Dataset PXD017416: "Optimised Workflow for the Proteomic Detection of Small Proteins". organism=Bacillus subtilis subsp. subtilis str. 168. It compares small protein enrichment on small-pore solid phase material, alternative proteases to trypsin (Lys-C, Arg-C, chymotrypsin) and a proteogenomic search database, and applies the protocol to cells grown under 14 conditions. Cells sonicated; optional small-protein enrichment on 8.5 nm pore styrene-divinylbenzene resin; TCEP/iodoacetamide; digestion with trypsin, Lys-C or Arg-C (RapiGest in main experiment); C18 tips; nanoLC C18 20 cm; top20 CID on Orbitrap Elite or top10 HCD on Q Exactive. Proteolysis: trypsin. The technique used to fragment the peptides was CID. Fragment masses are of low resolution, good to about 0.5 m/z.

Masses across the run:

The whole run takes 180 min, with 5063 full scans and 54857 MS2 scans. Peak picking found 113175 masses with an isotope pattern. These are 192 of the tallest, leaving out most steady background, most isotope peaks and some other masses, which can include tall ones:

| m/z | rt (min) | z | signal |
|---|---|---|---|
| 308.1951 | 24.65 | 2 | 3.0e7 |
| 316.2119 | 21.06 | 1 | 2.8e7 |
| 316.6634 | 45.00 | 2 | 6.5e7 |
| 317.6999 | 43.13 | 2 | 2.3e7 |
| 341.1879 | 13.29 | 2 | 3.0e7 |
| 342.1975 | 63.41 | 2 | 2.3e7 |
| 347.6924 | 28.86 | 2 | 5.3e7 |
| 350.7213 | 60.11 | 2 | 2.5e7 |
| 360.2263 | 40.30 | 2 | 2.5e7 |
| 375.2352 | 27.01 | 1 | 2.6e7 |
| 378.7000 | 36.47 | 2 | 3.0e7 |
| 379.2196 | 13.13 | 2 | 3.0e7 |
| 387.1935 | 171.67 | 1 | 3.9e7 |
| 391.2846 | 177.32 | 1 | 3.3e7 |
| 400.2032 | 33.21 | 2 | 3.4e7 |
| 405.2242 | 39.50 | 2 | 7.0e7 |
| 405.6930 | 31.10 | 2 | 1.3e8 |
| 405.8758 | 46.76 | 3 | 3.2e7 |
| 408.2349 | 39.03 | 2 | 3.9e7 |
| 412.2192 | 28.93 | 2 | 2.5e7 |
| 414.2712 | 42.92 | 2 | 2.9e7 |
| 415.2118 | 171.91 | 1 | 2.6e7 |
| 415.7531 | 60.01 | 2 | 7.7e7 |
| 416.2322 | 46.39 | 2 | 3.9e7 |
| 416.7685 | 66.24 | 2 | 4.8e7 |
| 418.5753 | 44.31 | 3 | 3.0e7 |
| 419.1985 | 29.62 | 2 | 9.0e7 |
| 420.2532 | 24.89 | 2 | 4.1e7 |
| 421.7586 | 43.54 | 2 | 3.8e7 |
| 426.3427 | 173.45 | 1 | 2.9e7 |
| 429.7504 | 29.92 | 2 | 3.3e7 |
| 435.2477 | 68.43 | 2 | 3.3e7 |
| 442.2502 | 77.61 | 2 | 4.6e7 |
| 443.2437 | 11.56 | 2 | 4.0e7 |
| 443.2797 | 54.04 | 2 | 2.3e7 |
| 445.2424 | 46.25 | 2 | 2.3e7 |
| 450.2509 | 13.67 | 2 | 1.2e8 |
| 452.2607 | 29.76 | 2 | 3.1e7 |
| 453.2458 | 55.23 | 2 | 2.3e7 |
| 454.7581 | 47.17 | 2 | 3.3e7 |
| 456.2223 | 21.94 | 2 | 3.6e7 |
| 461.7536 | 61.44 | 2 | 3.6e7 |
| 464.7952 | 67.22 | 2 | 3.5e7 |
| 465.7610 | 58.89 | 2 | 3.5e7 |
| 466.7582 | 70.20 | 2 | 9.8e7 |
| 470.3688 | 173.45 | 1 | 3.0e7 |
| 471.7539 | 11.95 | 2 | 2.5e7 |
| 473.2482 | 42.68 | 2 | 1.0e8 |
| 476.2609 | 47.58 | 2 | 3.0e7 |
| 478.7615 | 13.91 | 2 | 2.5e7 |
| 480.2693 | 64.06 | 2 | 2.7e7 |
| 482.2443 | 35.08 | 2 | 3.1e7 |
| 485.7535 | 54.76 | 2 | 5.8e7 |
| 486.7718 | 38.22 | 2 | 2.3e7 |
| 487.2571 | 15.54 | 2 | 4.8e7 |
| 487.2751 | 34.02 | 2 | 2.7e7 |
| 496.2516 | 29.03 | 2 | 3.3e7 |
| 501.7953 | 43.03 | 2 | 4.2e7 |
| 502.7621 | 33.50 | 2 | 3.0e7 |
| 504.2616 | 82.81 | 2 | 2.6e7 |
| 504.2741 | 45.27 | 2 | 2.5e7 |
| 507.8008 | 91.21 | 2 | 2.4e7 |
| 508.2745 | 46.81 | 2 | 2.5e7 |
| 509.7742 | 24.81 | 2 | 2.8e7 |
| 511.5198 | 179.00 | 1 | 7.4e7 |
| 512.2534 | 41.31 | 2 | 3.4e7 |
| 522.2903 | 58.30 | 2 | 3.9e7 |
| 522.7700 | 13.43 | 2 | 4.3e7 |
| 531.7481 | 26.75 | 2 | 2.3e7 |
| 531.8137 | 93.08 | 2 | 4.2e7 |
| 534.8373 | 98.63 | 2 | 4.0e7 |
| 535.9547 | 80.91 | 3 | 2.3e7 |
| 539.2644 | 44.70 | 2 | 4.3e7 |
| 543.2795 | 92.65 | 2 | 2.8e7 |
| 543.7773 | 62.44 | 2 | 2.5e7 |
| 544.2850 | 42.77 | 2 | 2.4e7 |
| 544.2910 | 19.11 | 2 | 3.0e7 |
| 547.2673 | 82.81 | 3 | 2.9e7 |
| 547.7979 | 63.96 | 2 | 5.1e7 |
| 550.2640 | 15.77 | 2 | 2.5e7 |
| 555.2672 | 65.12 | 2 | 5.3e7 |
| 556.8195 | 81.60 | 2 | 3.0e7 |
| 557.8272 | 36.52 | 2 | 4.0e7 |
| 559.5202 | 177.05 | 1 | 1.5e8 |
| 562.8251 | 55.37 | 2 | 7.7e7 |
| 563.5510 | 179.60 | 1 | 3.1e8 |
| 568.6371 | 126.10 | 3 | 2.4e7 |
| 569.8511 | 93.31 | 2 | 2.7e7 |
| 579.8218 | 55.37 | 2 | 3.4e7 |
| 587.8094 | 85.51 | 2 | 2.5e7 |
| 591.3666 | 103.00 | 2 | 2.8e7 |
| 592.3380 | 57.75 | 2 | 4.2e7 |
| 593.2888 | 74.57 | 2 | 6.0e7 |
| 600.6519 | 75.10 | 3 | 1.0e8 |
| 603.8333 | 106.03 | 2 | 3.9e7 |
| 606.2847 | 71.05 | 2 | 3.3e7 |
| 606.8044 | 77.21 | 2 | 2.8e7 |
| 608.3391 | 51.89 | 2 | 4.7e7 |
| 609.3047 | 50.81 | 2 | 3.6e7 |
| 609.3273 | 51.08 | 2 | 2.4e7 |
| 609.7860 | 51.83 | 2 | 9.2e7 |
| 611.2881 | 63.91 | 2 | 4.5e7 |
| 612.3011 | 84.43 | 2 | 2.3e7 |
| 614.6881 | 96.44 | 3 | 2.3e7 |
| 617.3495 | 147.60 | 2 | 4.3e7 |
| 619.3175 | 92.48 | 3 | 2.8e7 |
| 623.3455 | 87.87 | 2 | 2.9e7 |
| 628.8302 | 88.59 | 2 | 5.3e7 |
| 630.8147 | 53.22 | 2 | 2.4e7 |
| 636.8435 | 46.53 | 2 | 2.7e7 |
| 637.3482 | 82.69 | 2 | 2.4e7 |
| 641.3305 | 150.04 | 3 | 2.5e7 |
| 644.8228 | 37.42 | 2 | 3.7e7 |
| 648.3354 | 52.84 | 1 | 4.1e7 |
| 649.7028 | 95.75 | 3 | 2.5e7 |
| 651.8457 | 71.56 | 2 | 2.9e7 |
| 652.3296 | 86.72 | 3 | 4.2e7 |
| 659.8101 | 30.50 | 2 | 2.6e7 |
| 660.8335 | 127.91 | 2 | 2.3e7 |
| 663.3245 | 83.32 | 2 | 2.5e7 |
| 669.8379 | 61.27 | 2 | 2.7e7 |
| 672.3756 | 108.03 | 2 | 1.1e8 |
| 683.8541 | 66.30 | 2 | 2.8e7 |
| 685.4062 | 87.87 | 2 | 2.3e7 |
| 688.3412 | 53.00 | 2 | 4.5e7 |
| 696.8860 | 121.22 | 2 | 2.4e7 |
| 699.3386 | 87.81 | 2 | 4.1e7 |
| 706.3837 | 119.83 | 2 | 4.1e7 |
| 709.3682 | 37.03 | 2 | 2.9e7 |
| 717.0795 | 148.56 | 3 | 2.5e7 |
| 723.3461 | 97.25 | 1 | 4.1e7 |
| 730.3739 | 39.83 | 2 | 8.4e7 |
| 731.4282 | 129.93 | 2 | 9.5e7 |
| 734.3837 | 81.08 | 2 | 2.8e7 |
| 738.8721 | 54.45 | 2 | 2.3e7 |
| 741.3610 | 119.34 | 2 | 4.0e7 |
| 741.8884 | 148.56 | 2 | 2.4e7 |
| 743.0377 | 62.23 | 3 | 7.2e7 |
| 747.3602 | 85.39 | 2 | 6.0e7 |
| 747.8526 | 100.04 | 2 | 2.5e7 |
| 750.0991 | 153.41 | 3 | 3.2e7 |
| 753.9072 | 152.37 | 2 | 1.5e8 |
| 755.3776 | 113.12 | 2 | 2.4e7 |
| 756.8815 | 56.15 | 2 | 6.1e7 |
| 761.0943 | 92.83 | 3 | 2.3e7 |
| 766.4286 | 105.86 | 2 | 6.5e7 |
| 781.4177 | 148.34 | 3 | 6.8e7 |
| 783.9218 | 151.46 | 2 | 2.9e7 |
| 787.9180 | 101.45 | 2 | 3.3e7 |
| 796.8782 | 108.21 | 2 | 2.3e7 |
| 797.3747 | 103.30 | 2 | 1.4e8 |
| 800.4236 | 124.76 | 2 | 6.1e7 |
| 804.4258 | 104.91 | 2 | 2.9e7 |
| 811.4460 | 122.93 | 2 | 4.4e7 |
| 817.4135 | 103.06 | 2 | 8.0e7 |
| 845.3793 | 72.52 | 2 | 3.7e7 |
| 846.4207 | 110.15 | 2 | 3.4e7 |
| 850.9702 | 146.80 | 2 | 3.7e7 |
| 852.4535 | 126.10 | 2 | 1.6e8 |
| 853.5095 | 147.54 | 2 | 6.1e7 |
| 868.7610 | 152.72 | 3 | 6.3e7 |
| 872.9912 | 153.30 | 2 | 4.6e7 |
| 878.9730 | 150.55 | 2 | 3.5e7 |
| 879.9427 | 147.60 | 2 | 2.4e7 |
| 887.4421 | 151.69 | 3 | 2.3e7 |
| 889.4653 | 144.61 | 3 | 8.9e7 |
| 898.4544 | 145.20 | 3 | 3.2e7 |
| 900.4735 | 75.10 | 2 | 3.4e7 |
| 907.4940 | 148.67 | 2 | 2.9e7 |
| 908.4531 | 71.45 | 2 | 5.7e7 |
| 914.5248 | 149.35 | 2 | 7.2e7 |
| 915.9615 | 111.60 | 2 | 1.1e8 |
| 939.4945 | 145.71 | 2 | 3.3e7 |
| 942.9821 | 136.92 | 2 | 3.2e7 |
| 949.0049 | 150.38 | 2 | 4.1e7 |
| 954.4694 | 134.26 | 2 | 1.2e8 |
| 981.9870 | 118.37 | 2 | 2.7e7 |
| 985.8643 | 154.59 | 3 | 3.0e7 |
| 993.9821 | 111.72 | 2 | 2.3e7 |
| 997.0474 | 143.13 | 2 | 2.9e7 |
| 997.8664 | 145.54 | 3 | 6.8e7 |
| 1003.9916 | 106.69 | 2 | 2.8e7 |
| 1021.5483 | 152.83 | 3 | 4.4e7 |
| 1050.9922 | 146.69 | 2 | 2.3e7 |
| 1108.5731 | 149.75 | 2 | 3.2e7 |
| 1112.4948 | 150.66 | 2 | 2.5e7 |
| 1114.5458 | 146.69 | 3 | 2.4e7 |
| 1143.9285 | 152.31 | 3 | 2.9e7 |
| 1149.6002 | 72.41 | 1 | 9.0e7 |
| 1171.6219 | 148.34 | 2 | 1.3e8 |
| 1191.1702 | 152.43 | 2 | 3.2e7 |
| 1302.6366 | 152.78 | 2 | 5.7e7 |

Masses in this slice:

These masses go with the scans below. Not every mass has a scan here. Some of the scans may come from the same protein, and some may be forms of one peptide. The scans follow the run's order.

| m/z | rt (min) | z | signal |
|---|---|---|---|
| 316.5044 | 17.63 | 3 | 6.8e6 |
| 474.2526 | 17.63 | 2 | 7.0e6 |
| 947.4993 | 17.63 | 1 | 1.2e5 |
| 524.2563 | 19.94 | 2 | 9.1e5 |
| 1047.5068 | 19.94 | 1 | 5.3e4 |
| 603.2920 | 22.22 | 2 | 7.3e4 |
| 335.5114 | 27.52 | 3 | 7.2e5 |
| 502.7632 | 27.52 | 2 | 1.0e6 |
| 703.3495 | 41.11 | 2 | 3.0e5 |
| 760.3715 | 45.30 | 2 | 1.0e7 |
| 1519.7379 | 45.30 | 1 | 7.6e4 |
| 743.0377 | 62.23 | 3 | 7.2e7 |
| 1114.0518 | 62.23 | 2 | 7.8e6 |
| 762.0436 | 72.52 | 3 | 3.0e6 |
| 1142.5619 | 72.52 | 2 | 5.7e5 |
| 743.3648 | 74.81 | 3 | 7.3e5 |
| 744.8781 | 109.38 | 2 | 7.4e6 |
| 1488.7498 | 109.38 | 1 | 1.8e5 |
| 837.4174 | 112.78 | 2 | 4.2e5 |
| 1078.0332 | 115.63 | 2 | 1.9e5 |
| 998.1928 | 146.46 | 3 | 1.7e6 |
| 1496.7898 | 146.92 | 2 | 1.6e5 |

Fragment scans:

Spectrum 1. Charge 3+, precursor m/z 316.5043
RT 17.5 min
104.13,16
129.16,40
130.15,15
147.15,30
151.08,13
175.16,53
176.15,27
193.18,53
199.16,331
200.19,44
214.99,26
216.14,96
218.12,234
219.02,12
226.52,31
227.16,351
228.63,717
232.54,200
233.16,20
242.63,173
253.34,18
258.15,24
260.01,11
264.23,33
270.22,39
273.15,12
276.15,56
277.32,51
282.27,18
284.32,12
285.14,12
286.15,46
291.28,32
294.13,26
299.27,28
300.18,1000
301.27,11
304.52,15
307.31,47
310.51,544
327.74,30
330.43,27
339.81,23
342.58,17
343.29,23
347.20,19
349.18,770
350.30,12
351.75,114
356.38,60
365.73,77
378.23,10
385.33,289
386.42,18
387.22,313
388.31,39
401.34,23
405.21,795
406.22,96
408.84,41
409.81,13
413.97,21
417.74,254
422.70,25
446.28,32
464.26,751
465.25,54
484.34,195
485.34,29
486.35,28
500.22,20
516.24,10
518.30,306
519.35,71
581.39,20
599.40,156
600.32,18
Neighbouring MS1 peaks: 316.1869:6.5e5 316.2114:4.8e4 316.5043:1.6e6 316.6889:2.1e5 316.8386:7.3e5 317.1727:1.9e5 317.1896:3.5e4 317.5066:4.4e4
ID: IRDVDMAK
How sure: 99%
Protein: Flagellin (hag, P02968) (or a close relative)
Identified fragments: 300.18 b5 2+; 349.18 y3; 464.26 y4; 310.51 parent-H2O 3+; 385.33 b3; 417.74 y7 2+; 218.12 y2; 232.54 y4 2+; 484.34 b4; 242.63 b4 2+; 599.40 b5; 365.73 b6 2+; 465.25 y4 isotope; 129.16 y1-H2O; 270.22 b2; 147.15 y1; 485.34 b4 isotope; 339.81 y6 2+; 581.39 b5-H2O; 600.32 b5 isotope; 386.42 b3 isotope; 350.30 y3 isotope

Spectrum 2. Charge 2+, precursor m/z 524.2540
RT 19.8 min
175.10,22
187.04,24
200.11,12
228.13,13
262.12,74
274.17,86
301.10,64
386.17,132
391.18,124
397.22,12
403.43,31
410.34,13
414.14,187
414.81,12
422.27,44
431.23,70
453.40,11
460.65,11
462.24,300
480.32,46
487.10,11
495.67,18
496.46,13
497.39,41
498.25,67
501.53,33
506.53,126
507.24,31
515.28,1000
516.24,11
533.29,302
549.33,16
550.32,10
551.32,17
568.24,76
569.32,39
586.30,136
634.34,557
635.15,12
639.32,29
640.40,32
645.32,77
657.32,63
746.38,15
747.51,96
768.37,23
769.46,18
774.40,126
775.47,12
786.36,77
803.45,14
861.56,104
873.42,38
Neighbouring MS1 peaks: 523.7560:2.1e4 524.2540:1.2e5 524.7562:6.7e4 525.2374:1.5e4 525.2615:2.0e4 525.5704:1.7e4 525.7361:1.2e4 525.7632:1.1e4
ID: GENLTAAESR
How sure: 90%
Protein: Flagellin (hag, P02968)
Identified fragments: 634.34 y6; 533.29 y5; 462.24 y4; 414.14 b4; 586.30 b6; 386.17 a4; 391.18 y3; 861.56 y8; 747.51 y7; 786.36 b8; 568.24 b6-H2O; 262.12 y2; 431.23 y8 2+; 498.25 b5-NH3; 301.10 b3; 657.32 b7; 422.27 y8-H2O 2+; 497.39 b5-H2O; 873.42 b9; 640.40 b7-NH3; 639.32 b7-H2O; 187.04 b2; 768.37 b8-H2O; 175.10 y1; 635.15 y6 isotope

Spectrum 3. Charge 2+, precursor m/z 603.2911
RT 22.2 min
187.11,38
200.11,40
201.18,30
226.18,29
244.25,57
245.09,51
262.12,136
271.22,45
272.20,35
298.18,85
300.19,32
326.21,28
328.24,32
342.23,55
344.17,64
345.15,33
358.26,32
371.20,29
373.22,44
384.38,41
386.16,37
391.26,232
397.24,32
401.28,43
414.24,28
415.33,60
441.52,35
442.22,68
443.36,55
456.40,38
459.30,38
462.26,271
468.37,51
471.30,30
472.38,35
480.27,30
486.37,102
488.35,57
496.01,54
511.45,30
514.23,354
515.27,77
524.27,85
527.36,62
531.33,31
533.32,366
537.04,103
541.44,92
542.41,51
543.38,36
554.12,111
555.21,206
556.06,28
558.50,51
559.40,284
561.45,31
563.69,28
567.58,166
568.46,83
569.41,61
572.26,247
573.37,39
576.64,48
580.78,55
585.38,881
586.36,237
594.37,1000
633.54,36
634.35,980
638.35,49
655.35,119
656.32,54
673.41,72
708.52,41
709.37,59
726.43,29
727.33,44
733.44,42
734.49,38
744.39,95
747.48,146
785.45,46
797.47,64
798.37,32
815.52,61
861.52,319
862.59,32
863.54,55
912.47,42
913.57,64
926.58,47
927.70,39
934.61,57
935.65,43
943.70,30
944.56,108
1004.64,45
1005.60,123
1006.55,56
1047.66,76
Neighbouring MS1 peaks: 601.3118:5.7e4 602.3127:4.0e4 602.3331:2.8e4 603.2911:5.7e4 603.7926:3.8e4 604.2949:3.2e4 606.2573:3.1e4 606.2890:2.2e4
Compared with scan 2, the neutral mass is about 158.07 Da heavier. The peaks in common include scan 2's y2, y3, y4, y5, y6, y7 and y8. Shifted by that mass: that scan's b3 to 459.30 (b5 here), b4 to 572.26 (b6 here), b6 to 744.39 (b8 here), b7 to 815.52 (b9 here), b8 to 944.56 (b10 here).
ID: ASGENLTAAESR
How sure: 99%
Protein: Flagellin (hag, P02968)
Identified fragments: 594.37 parent-H2O 2+; 634.35 y6; 533.32 y5; 861.52 y8; 462.26 y4; 572.26 b6; 391.26 y3; 555.21 b6-NH3; 747.48 y7; 262.12 y2; 655.35 b7-H2O; 944.56 b10; 744.39 b8; 524.27 y10 2+; 673.41 b7; 442.22 b5-NH3; 797.47 b9-H2O; 815.52 b9; 373.22 y3-H2O; 727.33 b8-NH3; 573.37 b6 isotope; 459.30 b5; 862.59 y8 isotope; 726.43 b8-H2O; 556.06 b6-NH3 isotope

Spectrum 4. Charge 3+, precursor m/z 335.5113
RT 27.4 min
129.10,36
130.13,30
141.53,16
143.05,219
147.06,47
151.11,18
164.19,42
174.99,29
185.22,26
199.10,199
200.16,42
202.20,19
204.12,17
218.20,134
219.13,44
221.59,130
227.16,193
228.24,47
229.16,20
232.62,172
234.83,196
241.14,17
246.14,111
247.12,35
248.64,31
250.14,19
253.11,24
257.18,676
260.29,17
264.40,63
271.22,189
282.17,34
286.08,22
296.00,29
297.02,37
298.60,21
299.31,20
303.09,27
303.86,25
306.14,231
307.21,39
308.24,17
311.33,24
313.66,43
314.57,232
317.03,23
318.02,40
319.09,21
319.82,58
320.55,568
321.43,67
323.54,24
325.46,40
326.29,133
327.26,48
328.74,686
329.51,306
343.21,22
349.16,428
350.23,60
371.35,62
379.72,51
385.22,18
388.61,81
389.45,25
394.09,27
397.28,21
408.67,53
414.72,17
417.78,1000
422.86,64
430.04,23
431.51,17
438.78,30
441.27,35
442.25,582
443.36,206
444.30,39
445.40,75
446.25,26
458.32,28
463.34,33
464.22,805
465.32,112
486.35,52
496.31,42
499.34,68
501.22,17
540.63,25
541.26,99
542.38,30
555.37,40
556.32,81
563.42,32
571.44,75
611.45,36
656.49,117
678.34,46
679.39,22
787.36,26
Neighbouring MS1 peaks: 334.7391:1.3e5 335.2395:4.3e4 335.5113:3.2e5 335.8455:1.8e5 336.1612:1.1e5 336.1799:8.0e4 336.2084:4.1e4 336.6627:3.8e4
Compared with scan 1, the neutral mass is about 57.02 Da heavier. Recurring here: scan 1's y1, y2, y3, y4, y4 2+ and y7 2+. Moved by the same mass, divided by the ion's charge: that scan's b3 to 442.25, b4 to 541.26, b4 2+ to 271.22, b5 to 656.49, b5 2+ to 328.74.
ID: [Carbamidomethyl]-IRDVDMAK
How sure: 85%
Alternative assignments: other (15%)
Protein: Flagellin (hag, P02968) (or a close relative)
Identified fragments: 417.78 y7 2+; 464.22 y4; 328.74 b5 2+; 442.25 b3; 349.16 y3; 143.05 a1; 443.36 b3 isotope; 271.22 b4 2+; 232.62 y4 2+; 218.20 y2; 221.59 b3 2+; 656.49 b5; 465.32 y4 isotope; 541.26 b4; 350.23 y3 isotope; 147.06 y1; 678.34 y6; 282.17 y5 2+; 542.38 b4 isotope; 787.36 b6; 679.39 y6 isotope

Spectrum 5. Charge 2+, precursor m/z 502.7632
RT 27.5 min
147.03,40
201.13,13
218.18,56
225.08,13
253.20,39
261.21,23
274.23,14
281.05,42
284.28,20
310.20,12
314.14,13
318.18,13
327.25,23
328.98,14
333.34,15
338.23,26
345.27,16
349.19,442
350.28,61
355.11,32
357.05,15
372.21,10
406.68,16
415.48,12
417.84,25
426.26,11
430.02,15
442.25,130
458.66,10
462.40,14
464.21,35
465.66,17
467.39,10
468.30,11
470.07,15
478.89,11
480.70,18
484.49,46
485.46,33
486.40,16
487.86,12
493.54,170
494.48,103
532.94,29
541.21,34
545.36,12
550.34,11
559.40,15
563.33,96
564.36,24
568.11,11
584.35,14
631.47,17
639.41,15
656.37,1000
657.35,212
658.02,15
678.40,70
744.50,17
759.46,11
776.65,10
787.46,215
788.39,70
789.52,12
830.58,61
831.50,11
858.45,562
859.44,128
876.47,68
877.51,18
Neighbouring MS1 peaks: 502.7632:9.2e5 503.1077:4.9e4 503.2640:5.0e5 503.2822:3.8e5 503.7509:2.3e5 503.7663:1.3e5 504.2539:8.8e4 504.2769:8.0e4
The same neutral mass as scan 4, at another charge and at about the same time. Shared peaks include scan 4's b5, b6, y1, y2, y3, y4, y6 and y7 2+.
ID: [Carbamidomethyl]-IRDVDMAK
How sure: 85%
Alternative assignments: other (15%)
Protein: Flagellin (hag, P02968) (or a close relative)
Identified fragments: 656.37 b5; 858.45 b7; 349.19 y3; 787.46 b6; 657.35 b5 isotope; 493.54 parent-H2O 2+; 442.25 b3; 859.44 b7 isotope; 563.33 y5; 678.40 y6; 788.39 b6 isotope; 350.28 y3 isotope; 218.18 y2; 147.03 y1; 464.21 y4; 541.21 b4; 417.84 y7 2+; 564.36 y5 isotope; 327.25 b2

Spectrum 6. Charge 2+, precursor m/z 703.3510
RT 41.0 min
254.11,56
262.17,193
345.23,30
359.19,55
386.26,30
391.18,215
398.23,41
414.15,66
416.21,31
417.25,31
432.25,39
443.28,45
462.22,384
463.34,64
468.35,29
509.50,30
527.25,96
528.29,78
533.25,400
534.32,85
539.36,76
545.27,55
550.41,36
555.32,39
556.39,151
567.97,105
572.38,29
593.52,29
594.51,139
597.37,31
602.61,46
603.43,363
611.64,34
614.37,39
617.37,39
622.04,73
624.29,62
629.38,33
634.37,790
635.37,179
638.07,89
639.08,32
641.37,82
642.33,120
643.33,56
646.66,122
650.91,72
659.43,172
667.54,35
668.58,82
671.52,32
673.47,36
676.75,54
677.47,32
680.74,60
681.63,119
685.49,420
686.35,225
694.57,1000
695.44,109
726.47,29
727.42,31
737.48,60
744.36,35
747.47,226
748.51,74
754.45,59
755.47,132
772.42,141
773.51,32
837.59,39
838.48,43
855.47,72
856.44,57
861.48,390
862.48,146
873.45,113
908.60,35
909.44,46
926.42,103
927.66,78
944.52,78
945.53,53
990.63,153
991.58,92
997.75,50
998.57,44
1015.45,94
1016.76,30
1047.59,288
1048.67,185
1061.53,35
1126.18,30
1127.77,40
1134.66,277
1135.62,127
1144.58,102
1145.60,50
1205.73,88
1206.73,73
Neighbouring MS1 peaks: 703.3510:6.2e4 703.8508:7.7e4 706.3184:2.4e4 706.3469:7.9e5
Compared with scan 3, the neutral mass is about 200.12 Da heavier. Recurring here: that scan's y2, y3, y4, y5, y6, y7 and y8. Moved by the same mass: scan 3's b5 to 659.43 (b7 here), b6 to 772.42 (b8 here), b7 to 873.45 (b9 here), b8 to 944.52 (b10 here), b9 to 1015.45 (b11 here).
ID: LSASGENLTAAESR
How sure: 99%
Protein: Flagellin (hag, P02968)
Identified fragments: 694.57 parent-H2O 2+; 634.37 y6; 533.25 y5; 861.48 y8; 462.22 y4; 603.43 y12 2+; 1047.59 y10; 1134.66 y11; 747.47 y7; 391.18 y3; 262.17 y2; 1048.67 y10 isotope; 635.37 y6 isotope; 659.43 b7; 990.63 y9; 862.48 y8 isotope; 772.42 b8; 594.51 y12-H2O 2+; 755.47 b8-NH3; 1135.62 y11 isotope; 642.33 b7-NH3; 873.45 b9; 567.97 y11 2+; 926.42 b10-H2O; 1144.58 b12; 527.25 b6-H2O; 1015.45 b11; 991.58 y9 isotope; 1205.73 y12; 534.32 y5 isotope; 641.37 b7-H2O; 944.52 b10; 748.51 y7 isotope; 1206.73 y12 isotope; 855.47 b9-H2O; 463.34 y4 isotope; 754.45 b8-H2O; 254.11 b3-H2O; 643.33 b7-NH3 isotope; 545.27 b6; 359.19 b4; 945.53 b10 isotope; 1145.60 b12 isotope; 398.23 b5-H2O; 617.37 y6-NH3; 773.51 b8 isotope; 416.21 b5

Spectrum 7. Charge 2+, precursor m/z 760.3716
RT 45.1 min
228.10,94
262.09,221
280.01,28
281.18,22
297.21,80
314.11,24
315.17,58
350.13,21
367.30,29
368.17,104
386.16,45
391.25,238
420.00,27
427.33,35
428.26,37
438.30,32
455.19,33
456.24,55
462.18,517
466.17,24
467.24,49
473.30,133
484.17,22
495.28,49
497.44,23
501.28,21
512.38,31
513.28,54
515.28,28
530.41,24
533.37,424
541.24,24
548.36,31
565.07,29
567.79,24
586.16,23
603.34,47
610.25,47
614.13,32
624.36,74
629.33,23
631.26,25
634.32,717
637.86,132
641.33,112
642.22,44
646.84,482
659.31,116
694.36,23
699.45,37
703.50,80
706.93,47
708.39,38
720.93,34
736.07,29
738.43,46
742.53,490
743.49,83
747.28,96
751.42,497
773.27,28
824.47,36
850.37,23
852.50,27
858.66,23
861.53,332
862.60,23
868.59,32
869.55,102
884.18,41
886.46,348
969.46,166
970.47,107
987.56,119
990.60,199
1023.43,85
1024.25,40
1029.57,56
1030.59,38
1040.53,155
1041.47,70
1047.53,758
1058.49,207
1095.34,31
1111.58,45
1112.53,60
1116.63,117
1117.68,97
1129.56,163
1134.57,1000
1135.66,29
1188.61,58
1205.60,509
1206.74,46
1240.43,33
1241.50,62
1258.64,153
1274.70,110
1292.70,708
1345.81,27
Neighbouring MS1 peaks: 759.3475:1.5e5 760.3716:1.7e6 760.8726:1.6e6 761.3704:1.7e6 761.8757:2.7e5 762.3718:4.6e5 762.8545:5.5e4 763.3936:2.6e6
Against scan 6, this peptide measures about 114.04 Da heavier. Shared peaks include scan 6's y7, y8, y9, y10, y11, y11 2+, y12 and y12 2+. Moved by the same mass: scan 6's b4 to 473.30 (b5 here), b5 to 530.41 (b6 here), b6 to 659.31 (b7 here), b8 to 886.46 (b9 here), b9 to 987.56 (b10 here).
ID: NLSASGENLTAAESR
How sure: 99%
Protein: Flagellin (hag, P02968)
Identified fragments: 1134.57 y11; 1047.53 y10; 634.32 y6; 1292.70 y13; 462.18 y4; 1205.60 y12; 751.42 parent-H2O 2+; 646.84 y13 2+; 533.37 y5; 886.46 b9; 861.53 y8; 391.25 y3; 262.09 y2; 1058.49 b11; 990.60 y9; 969.46 b10-H2O; 1129.56 b12; 1040.53 b11-H2O; 1258.64 b13; 473.30 b5; 637.86 y13-H2O 2+; 987.56 b10; 1116.63 y11-H2O; 659.31 b7; 641.33 b7-H2O; 1274.70 y13-H2O; 368.17 b4-H2O; 1117.68 y11-H2O isotope; 747.28 y7; 228.10 b2; 297.21 b3-H2O; 1241.50 b13-NH3; 1112.53 b12-NH3; 315.17 b3; 1188.61 y12-NH3; 1029.57 y10-H2O; 456.24 b5-NH3; 513.28 b6-NH3; 603.34 y12 2+; 1206.74 y12 isotope; 386.16 b4; 1111.58 b12-H2O; 455.19 b5-H2O; 1135.66 y11 isotope; 530.41 b6; 567.79 y11 2+; 862.60 y8 isotope

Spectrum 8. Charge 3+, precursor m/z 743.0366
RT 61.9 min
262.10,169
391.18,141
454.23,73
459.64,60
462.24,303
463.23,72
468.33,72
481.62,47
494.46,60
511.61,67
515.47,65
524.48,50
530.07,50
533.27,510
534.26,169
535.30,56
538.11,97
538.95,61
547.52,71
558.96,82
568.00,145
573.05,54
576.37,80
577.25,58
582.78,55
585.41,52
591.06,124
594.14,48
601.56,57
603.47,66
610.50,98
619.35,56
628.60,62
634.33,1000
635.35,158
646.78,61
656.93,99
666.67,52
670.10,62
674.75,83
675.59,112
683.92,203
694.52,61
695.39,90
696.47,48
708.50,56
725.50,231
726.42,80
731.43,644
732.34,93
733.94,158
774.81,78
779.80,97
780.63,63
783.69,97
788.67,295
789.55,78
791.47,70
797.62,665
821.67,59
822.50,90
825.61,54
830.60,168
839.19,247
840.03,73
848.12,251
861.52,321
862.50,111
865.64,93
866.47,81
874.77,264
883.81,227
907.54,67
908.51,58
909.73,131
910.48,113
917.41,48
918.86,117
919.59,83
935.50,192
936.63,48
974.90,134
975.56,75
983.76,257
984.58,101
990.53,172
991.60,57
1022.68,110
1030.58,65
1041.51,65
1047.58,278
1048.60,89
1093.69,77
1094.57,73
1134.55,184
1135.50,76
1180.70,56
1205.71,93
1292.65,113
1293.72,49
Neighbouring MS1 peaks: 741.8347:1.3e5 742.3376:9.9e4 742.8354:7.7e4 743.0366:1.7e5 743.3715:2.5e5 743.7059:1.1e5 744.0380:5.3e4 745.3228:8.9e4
Relative to scan 7, the neutral mass is about 707.36 Da heavier. The peaks in common include that scan's y9, y10, y11, y11 2+, y12, y12 2+, y13 and y13 2+. Shifted by that mass: scan 7's b2 to 935.50 (b8 here), b3 to 1022.68 (b9 here), b4 to 1093.69 (b10 here), b5 to 1180.70 (b11 here).
ID: LEHTINNLSASGENLTAAESR
How sure: 99%
Protein: Flagellin (hag, P02968)
Identified fragments: 634.33 y6; 797.62 b15 2+; 533.27 y5; 861.52 y8; 462.24 y4; 1047.58 y10; 983.76 b19 2+; 848.12 b16 2+; 683.92 b13 2+; 935.50 b8; 1134.55 y11; 990.53 y9; 262.10 y2; 534.26 y5 isotope; 635.35 y6 isotope; 568.00 y11 2+; 391.18 y3; 591.06 b11 2+; 918.86 b18 2+; 1292.65 y13; 862.50 y8 isotope; 1022.68 b9; 610.50 b12-H2O 2+; 1205.71 y12; 822.50 b7; 1048.60 y10 isotope; 558.96 y11-H2O 2+; 576.37 b5-H2O; 1093.69 b10; 1135.50 y11 isotope; 468.33 b8 2+; 907.54 a8; 603.47 y12 2+; 646.78 y13 2+; 991.60 y9 isotope; 619.35 b12 2+; 708.50 b6; 1180.70 b11; 524.48 y10 2+; 1293.72 y13 isotope; 936.63 b8 isotope

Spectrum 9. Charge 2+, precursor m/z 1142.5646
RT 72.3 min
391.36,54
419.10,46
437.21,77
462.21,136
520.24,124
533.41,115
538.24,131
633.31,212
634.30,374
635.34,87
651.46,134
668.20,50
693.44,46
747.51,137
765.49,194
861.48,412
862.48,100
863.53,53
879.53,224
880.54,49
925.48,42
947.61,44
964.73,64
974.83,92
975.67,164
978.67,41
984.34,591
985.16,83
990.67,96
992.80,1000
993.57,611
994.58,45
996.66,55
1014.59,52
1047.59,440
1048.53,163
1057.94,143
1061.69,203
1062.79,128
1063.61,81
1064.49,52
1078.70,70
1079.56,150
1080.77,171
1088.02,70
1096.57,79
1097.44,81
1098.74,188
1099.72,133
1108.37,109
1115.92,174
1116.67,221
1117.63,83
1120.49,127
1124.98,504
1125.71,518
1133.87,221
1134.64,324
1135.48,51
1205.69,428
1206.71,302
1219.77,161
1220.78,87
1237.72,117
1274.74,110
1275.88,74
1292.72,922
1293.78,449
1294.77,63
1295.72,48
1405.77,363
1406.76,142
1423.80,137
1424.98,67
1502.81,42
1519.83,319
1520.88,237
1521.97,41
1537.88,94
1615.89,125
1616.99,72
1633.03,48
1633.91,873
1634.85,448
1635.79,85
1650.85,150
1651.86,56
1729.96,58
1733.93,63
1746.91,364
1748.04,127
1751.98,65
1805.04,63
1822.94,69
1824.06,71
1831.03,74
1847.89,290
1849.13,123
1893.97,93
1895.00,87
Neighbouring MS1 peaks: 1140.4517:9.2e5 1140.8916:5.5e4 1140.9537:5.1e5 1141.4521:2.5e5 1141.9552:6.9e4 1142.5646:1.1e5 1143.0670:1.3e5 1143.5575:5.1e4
Compared with scan 8, the neutral mass is about 57.03 Da heavier. Shared peaks include that scan's y5, y6, y8, y9, y10, y11, y12 and y13. Moved by the same mass, divided by the ion's charge: scan 8's b6 to 765.49, b7 to 879.53, b9 to 1079.56, b11 to 1237.72, b18 2+ to 947.61.
ID: [Carbamidomethyl]-LEHTINNLSASGENLTAAESR
How sure: 85%
Alternative assignments: other (15%)
Protein: Flagellin (hag, P02968)
Identified fragments: 992.80 b8 or y19 2+; 1292.72 y13; 1633.91 y16; 1293.78 y13 isotope; 1634.85 y16 isotope; 1047.59 y10; 1205.69 y12; 861.48 y8; 634.30 y6; 1746.91 y17; 1405.77 y14; 1134.64 y11; 1519.83 y15; 1206.71 y12 isotope; 1847.89 y18; 1520.88 y15 isotope; 879.53 b7; 1133.87 parent-H2O 2+; 1116.67 y11-H2O; 1061.69 b9-H2O; 765.49 b6; 975.67 b8-NH3; 1048.53 y10 isotope; 1219.77 b11-H2O; 1650.85 b15; 1079.56 b9; 1057.94 y20 2+; 1423.80 b13; 747.51 y7 or b6-H2O; 462.21 y4; 651.46 b5; 538.24 b4; 1062.79 b9-H2O isotope; 1748.04 y17 isotope; 1615.89 y16-H2O; 1237.72 b11; 533.41 y5; 1274.74 y13-H2O; 990.67 y9; 1537.88 b14; 1893.97 b18; 635.34 y6 isotope; 1895.00 b18 isotope; 1220.78 b11-H2O isotope; 437.21 b3; 1831.03 y18-NH3; 1275.88 y13-H2O isotope; 1616.99 y16-H2O isotope; 1824.06 b17 isotope; 1822.94 b17; 1424.98 b13 isotope; 1751.98 b16; 964.73 a8; 1294.77 b12; 1805.04 b17-H2O; 1733.93 b16-H2O; 1729.96 y17-NH3; 1651.86 b15 isotope; 391.36 y3; 1135.48 y11 isotope; 880.54 b7 isotope; 1295.72 b12 isotope; 1633.03 b15-H2O; 947.61 b18 2+; 1502.81 y15-NH3

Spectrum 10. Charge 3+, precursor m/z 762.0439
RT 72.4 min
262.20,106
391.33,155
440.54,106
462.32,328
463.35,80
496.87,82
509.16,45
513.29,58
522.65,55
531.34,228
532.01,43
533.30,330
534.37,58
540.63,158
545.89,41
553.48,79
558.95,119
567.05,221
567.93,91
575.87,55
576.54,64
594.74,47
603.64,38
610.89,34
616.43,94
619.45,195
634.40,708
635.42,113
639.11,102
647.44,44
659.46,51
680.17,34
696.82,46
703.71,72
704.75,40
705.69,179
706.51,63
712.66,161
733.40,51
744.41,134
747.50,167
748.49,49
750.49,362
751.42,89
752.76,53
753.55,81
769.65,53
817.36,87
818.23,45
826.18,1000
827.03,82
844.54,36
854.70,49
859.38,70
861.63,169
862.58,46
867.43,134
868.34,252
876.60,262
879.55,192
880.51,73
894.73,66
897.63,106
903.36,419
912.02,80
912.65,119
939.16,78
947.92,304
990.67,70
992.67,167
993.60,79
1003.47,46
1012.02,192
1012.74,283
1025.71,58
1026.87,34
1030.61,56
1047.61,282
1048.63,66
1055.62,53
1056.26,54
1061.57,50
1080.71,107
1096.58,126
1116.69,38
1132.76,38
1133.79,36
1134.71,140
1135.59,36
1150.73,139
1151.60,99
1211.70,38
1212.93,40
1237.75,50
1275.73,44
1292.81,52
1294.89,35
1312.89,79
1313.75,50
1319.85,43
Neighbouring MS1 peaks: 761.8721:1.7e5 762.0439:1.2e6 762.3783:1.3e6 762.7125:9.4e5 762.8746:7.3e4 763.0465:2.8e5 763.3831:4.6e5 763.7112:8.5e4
ID: LEH[Carbamidomethyl]TINNLSASGENLTAAESR
How sure: 30%
Alternative assignments: [Carbamidomethyl]-LEHTINNLSASGENLTAAESR (20%); LE[Carbamidomethyl]HTINNLSASGENLTAAESR (5%); other (45%)
Positional isomers that this scan does not fully resolve.
Protein: Flagellin (hag, P02968), if the peptide is right
Identified fragments under the best match: 826.18 b15 2+; 634.40 y6; 533.30 y5; 462.32 y4; 947.92 b18 2+; 1047.61 y10; 876.60 b16 2+; 567.05 b10-H2O 2+; 619.45 b11 2+; 1012.02 b19 2+; 879.55 b7; 861.63 y8; 992.67 b8; 747.50 y7; 712.66 b13 2+; 540.63 b9 2+; 391.33 y3; 1134.71 y11; 1150.73 b10; 558.95 y11-H2O 2+; 635.42 y6 isotope; 440.54 b7 2+; 262.20 y2; 639.11 b12-H2O 2+; 1151.60 b10 isotope; 616.43 y6-H2O; 496.87 b8 2+; 463.35 y4 isotope; 912.02 b17 2+; 993.60 b8 isotope; 880.51 b7 isotope; 990.67 y9; 1048.63 y10 isotope; 534.37 y5 isotope; 1030.61 y10-NH3; 575.87 b10 2+; 769.65 b14 2+; 1055.62 b20 2+; 1292.81 y13; 1237.75 b11; 1275.73 y13-NH3; 603.64 y12 2+; 844.54 y8-NH3; 1135.59 y11 isotope; 1294.89 b12

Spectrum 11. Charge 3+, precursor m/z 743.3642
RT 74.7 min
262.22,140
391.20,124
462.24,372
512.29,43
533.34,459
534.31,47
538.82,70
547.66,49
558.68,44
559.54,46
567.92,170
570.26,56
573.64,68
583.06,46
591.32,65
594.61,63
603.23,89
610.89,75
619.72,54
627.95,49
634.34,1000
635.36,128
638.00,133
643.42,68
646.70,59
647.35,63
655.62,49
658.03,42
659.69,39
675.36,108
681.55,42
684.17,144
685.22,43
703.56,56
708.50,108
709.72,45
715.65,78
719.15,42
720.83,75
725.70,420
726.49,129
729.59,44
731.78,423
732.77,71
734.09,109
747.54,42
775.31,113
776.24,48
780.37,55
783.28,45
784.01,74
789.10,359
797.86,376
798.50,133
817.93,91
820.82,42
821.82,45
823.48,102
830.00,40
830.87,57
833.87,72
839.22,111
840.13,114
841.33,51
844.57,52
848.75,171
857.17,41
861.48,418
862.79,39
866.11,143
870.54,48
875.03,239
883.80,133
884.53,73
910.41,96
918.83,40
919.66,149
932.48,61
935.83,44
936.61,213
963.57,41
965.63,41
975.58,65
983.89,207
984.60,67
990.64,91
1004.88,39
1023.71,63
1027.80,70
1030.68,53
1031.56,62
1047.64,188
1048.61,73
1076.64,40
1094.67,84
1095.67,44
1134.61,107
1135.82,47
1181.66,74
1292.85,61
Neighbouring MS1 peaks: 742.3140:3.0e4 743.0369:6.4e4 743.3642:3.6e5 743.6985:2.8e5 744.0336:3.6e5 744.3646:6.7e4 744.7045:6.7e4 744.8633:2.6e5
Against scan 8, this peptide measures about 0.98 Da heavier. The peaks in common include scan 8's y5, y6, y8, y9, y10, y11, y11 2+ and y12 2+.
ID: LEHTINN[Deamidated]LSASGENLTAAESR
How sure: 65%
Alternative assignments: LEHTIN[Deamidated]NLSASGENLTAAESR (30%)
Positional isomers that this scan does not fully resolve.
Protein: Flagellin (hag, P02968)
Identified fragments under the best match: 634.34 y6; 533.34 y5; 861.48 y8; 797.86 b15 2+; 462.24 y4; 789.10 b15-H2O 2+; 936.61 b8; 983.89 b19 2+; 1047.64 y10; 848.75 b16 2+; 567.92 y11 2+; 919.66 b18 2+; 684.17 b13 2+; 262.22 y2; 638.00 y13-H2O 2+; 883.80 b17 2+; 635.36 y6 isotope; 391.20 y3; 708.50 b6; 675.36 b13-H2O 2+; 1134.61 y11; 823.48 b7; 910.41 b18-H2O 2+; 817.93 y16 2+; 990.64 y9; 603.23 y12 2+; 1094.67 b10; 1181.66 b11; 1048.61 y10 isotope; 591.32 b11 2+; 703.56 y14 2+; 534.31 y5 isotope; 1095.67 b10 isotope; 747.54 y7

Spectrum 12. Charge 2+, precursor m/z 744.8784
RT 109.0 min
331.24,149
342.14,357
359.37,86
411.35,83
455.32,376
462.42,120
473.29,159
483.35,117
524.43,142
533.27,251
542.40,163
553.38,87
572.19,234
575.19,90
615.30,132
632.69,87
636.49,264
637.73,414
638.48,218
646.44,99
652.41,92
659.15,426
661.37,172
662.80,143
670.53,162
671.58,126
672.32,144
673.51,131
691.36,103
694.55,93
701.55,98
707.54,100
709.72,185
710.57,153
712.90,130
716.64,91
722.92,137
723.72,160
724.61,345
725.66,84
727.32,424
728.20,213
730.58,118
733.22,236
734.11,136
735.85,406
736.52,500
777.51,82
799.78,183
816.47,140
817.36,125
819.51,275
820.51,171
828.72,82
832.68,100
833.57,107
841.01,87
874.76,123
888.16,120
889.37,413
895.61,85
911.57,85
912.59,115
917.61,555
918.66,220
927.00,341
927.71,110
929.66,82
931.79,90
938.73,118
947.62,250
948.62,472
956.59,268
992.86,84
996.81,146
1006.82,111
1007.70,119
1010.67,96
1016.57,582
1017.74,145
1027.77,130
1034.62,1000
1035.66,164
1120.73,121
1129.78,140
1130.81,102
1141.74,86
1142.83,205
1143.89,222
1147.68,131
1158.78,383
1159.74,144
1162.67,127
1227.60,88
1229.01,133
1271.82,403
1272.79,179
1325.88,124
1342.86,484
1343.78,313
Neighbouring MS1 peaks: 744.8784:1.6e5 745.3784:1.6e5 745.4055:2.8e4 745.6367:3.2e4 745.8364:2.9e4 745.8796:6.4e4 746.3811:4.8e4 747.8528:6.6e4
ID: NNILSQASQAMLAQ
How sure: 99%
Protein: Flagellin (hag, P02968)
Identified fragments: 1034.62 y10; 1342.86 b13; 735.85 parent-H2O 2+; 1271.82 b12; 1158.78 b11; 455.32 b4; 342.14 b3; 1343.78 b13 isotope; 819.51 y8; 956.59 b9; 533.27 y5; 947.62 y9; 1272.79 b12 isotope; 661.37 y6; 820.51 y8 isotope; 1035.66 y10 isotope; 542.40 b5; 670.53 b6; 331.24 y3; 1159.74 b11 isotope; 524.43 b5-H2O; 1147.68 y11; 1027.77 b10; 462.42 y4; 1010.67 b10-NH3; 652.41 b6-H2O; 1141.74 b11-NH3

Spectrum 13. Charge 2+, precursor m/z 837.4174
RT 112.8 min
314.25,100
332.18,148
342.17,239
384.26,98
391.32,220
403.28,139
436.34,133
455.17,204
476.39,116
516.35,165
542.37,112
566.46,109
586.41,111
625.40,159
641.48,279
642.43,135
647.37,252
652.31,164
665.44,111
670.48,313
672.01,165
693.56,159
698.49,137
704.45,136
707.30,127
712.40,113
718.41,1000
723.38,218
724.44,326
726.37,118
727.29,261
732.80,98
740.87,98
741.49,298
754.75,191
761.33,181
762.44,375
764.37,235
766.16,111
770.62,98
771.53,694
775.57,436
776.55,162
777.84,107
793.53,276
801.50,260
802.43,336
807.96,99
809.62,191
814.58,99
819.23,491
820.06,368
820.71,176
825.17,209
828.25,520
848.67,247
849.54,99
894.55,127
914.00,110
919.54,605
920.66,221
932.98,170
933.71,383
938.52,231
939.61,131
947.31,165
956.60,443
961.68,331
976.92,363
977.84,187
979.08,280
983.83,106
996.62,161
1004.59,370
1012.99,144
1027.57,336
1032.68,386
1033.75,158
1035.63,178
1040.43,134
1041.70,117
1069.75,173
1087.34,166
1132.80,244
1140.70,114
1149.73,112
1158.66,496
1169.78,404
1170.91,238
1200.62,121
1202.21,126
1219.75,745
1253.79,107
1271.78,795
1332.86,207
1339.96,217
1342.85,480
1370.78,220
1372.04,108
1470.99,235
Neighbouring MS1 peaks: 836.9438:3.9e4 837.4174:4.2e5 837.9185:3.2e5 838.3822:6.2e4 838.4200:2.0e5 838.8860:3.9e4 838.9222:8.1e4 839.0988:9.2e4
Relative to scan 12, the neutral mass is about 185.08 Da heavier. Shared peaks include scan 12's b3, b5, b6, b9, b10, b11, b12 and b13. Shifted by that mass: that scan's y3 to 516.35 (y5 here), y4 to 647.37 (y6 here), y5 to 718.41 (y7 here), y8 to 1004.59 (y10 here), y10 to 1219.75 (y12 here).
ID: NNILSQASQAMLAQAN
How sure: 99%
Protein: Flagellin (hag, P02968)
Identified fragments: 718.41 y7; 1271.78 b12; 1219.75 y12; 828.25 parent-H2O 2+; 1158.66 b11; 1342.85 b13; 956.60 b9; 933.71 y9; 1004.59 y10; 1027.57 b10; 724.44 b7-NH3; 670.48 b6; 741.49 b7; 647.37 y6; 342.17 b3; 1470.99 b14; 938.52 b9-H2O; 1332.86 y13; 516.35 y5; 332.18 y3; 403.28 y4; 939.61 b9-H2O isotope; 1140.70 b11-H2O; 542.37 b5; 1253.79 b12-H2O; 314.25 a3 or y3-H2O

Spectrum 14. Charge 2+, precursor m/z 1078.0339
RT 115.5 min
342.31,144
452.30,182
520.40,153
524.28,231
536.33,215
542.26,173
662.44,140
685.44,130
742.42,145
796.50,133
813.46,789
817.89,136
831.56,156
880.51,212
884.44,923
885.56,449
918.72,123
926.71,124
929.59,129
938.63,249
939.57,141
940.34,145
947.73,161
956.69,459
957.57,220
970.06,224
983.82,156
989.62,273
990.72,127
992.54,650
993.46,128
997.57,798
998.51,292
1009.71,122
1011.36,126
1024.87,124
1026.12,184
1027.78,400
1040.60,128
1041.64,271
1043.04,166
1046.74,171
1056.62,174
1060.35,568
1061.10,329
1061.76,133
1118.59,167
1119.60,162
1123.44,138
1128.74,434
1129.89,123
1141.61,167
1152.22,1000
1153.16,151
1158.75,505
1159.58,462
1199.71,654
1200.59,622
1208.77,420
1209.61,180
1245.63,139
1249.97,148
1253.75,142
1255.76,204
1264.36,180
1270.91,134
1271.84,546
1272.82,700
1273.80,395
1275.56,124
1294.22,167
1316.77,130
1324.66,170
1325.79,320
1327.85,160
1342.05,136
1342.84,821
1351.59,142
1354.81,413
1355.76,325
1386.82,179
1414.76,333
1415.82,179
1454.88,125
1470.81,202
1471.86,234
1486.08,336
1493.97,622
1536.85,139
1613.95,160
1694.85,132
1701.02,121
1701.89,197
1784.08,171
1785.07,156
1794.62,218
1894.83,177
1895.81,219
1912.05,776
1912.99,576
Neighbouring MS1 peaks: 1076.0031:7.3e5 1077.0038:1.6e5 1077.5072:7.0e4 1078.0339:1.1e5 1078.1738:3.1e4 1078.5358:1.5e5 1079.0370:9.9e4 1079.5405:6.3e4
Compared with scan 13, the neutral mass is about 481.23 Da heavier. The peaks in common include scan 13's b3, b5, b9, b10, b11, b12, b13 and b14. Shifted by that mass: scan 13's y3 to 813.46 (y7 here), y4 to 884.44 (y8 here), y5 to 997.57 (y9 here), y6 to 1128.74 (y10 here), y7 to 1199.71 (y11 here).
ID: NNILSQASQAMLAQANQQPQ
How sure: 99%
Protein: Flagellin (hag, P02968)
Identified fragments: 884.44 y8; 1342.84 b13; 997.57 y9; 813.46 y7; 1912.05 b18; 1199.71 y11; 1200.59 y11 isotope; 1912.99 b18 isotope; 1271.84 b12; 1158.75 b11; 1159.58 b11 isotope; 956.69 b9; 885.56 y8 isotope; 1128.74 y10; 1027.78 b10; 1486.08 y14; 1414.76 y13; 998.51 y9 isotope; 938.63 b9-H2O; 524.28 b5-H2O; 957.57 b9 isotope; 1470.81 b14; 1415.82 y13 isotope; 542.26 b5; 1784.08 b17; 1141.61 b11-NH3; 1327.85 y12; 1613.95 y15; 1785.07 b17 isotope; 342.31 b3; 1253.75 b12-H2O; 796.50 y7-NH3; 685.44 y6; 1129.89 y10 isotope; 1009.71 b10-H2O; 1701.02 y16

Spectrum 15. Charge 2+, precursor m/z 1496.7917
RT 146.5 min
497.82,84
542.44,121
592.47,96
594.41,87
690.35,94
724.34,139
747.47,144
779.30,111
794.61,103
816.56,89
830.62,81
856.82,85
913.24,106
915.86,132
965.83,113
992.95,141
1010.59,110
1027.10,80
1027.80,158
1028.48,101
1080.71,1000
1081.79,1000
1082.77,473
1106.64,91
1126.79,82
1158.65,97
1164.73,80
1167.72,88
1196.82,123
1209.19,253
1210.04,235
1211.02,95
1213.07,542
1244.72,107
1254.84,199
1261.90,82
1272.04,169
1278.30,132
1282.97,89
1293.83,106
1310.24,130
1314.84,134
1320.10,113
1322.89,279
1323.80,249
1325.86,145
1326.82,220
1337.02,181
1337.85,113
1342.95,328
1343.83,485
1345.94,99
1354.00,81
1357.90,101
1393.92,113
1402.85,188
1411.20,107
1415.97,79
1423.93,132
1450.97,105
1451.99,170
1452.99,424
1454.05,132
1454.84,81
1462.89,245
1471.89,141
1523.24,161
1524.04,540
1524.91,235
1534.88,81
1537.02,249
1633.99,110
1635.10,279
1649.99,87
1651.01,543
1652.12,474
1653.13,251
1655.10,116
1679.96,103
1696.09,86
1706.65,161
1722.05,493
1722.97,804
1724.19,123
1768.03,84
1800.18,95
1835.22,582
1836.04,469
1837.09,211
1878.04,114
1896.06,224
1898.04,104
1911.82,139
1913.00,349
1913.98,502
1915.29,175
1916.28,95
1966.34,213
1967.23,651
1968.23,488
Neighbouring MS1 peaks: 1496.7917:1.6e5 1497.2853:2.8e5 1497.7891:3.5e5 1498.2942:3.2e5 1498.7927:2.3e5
ID: NNILSQASQAMLAQAN[Deamidated]QQPQNVLQLLR
How sure: 50%
Alternative assignments: NNILSQASQAMLAQANQ[Deamidated]QPQNVLQLLR (20%); NNILSQASQAMLAQANQQ[Deamidated]PQNVLQLLR (10%); NNILSQASQAMLAQ[Deamidated]ANQQPQNVLQLLR (5%); other (15%)
Positional isomers that this scan does not fully resolve.
Protein: Flagellin (hag, P02968)
Identified fragments under the best match: 1080.71 y9; 1835.22 y16; 1651.01 y14; 1913.98 b18 isotope; 1722.05 y15; 1652.12 y14 isotope; 1836.04 y16 isotope; 1913.00 b18; 1342.95 b13; 1896.06 b18-NH3; 1966.34 y17; 1254.84 b12-NH3; 1337.02 y11; 1451.99 y12; 1027.80 b10; 1325.86 b13-NH3; 724.34 b7-NH3; 542.44 b5; 1337.85 y11 isotope; 1010.59 b10-NH3; 1633.99 y14-NH3; 1158.65 b11; 1768.03 b17-NH3; 1126.79 y20 2+

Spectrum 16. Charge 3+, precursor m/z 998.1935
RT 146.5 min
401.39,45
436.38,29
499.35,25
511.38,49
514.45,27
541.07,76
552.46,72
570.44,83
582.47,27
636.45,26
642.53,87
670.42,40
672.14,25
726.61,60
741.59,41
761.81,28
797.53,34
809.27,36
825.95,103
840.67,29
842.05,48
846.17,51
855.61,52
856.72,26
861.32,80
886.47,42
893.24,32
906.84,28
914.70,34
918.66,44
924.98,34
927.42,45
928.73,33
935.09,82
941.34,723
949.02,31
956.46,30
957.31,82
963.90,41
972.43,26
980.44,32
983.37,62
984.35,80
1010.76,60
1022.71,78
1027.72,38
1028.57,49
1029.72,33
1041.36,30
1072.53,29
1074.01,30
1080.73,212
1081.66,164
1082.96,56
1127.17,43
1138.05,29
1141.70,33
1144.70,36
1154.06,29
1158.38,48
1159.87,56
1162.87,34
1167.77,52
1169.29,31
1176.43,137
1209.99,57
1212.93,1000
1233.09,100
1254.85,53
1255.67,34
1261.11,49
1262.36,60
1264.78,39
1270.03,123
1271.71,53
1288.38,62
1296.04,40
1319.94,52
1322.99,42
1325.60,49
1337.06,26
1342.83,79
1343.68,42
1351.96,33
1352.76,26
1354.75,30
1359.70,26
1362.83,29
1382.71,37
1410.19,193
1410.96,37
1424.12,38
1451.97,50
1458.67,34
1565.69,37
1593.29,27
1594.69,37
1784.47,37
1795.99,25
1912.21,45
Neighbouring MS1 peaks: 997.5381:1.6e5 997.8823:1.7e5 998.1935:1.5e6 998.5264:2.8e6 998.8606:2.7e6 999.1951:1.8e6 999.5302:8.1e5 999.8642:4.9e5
ID: NNILSQASQAMLAQAN[Deamidated]QQPQNVLQLLR
How sure: 40%
Alternative assignments: NNILSQASQAMLAQANQQPQ[Deamidated]NVLQLLR (20%); NNILSQASQAMLAQANQQPQN[Deamidated]VLQLLR (20%); NNILSQASQAMLAQANQQ[Deamidated]PQNVLQLLR (10%)
Positional isomers that this scan does not fully resolve.
Protein: Flagellin (hag, P02968)
Identified fragments under the best match: 1080.73 y9; 1410.19 b26 2+; 1081.66 y9 isotope; 1176.43 b22 2+; 1270.03 y23 2+; 825.95 y14 2+; 1233.09 b23 2+; 642.53 y5; 957.31 b18 2+; 861.32 y15 2+; 1342.83 b13; 1271.71 b12; 855.61 y7; 1451.97 y12; 401.39 y3; 1343.68 b13 isotope; 670.42 b6; 1027.72 b10; 956.46 b9; 856.72 y7 isotope

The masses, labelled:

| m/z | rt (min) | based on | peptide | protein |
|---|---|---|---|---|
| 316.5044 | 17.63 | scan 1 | IRDVDMAK | hag (or a close relative) |
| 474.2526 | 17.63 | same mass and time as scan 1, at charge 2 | IRDVDMAK | hag (or a close relative) |
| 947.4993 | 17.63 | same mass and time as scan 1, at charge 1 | IRDVDMAK | hag (or a close relative) |
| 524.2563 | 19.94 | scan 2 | GENLTAAESR | hag |
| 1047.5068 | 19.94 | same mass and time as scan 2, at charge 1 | GENLTAAESR | hag |
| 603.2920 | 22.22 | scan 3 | ASGENLTAAESR | hag |
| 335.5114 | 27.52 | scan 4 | [Carbamidomethyl]-IRDVDMAK | hag (or a close relative) |
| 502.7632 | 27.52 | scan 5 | [Carbamidomethyl]-IRDVDMAK | hag (or a close relative) |
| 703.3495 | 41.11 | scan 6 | LSASGENLTAAESR | hag |
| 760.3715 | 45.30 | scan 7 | NLSASGENLTAAESR | hag |
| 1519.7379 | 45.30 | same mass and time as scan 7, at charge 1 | NLSASGENLTAAESR | hag |
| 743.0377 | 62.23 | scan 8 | LEHTINNLSASGENLTAAESR | hag |
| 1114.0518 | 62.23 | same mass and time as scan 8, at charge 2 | LEHTINNLSASGENLTAAESR | hag |
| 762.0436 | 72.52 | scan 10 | LEH[Carbamidomethyl]TINNLSASGENLTAAESR (only a guess) | hag, if the peptide is right |
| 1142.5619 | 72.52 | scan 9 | [Carbamidomethyl]-LEHTINNLSASGENLTAAESR | hag |
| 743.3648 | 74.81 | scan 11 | LEHTINN[Deamidated]LSASGENLTAAESR (site uncertain) | hag |
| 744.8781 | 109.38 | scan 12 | NNILSQASQAMLAQ | hag |
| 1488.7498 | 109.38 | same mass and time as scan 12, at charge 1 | NNILSQASQAMLAQ | hag |
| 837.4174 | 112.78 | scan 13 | NNILSQASQAMLAQAN | hag |
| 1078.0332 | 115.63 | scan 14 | NNILSQASQAMLAQANQQPQ | hag |
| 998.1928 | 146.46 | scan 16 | NNILSQASQAMLAQAN[Deamidated]QQPQNVLQLLR (site uncertain) | hag |
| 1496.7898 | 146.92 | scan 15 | NNILSQASQAMLAQAN[Deamidated]QQPQNVLQLLR (site uncertain) | hag |

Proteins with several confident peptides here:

- Scans 1, 2, 3, 4, 5, 6, 7, 8, 9, 11, 12, 13, 14, 15 and 16: 10 peptides of Flagellin (hag, P02968). These scans cover residues 242-270 and 278-304 of its 304 residues. 1 of the peptides could also come from a close relative. Scan 10 may belong here too.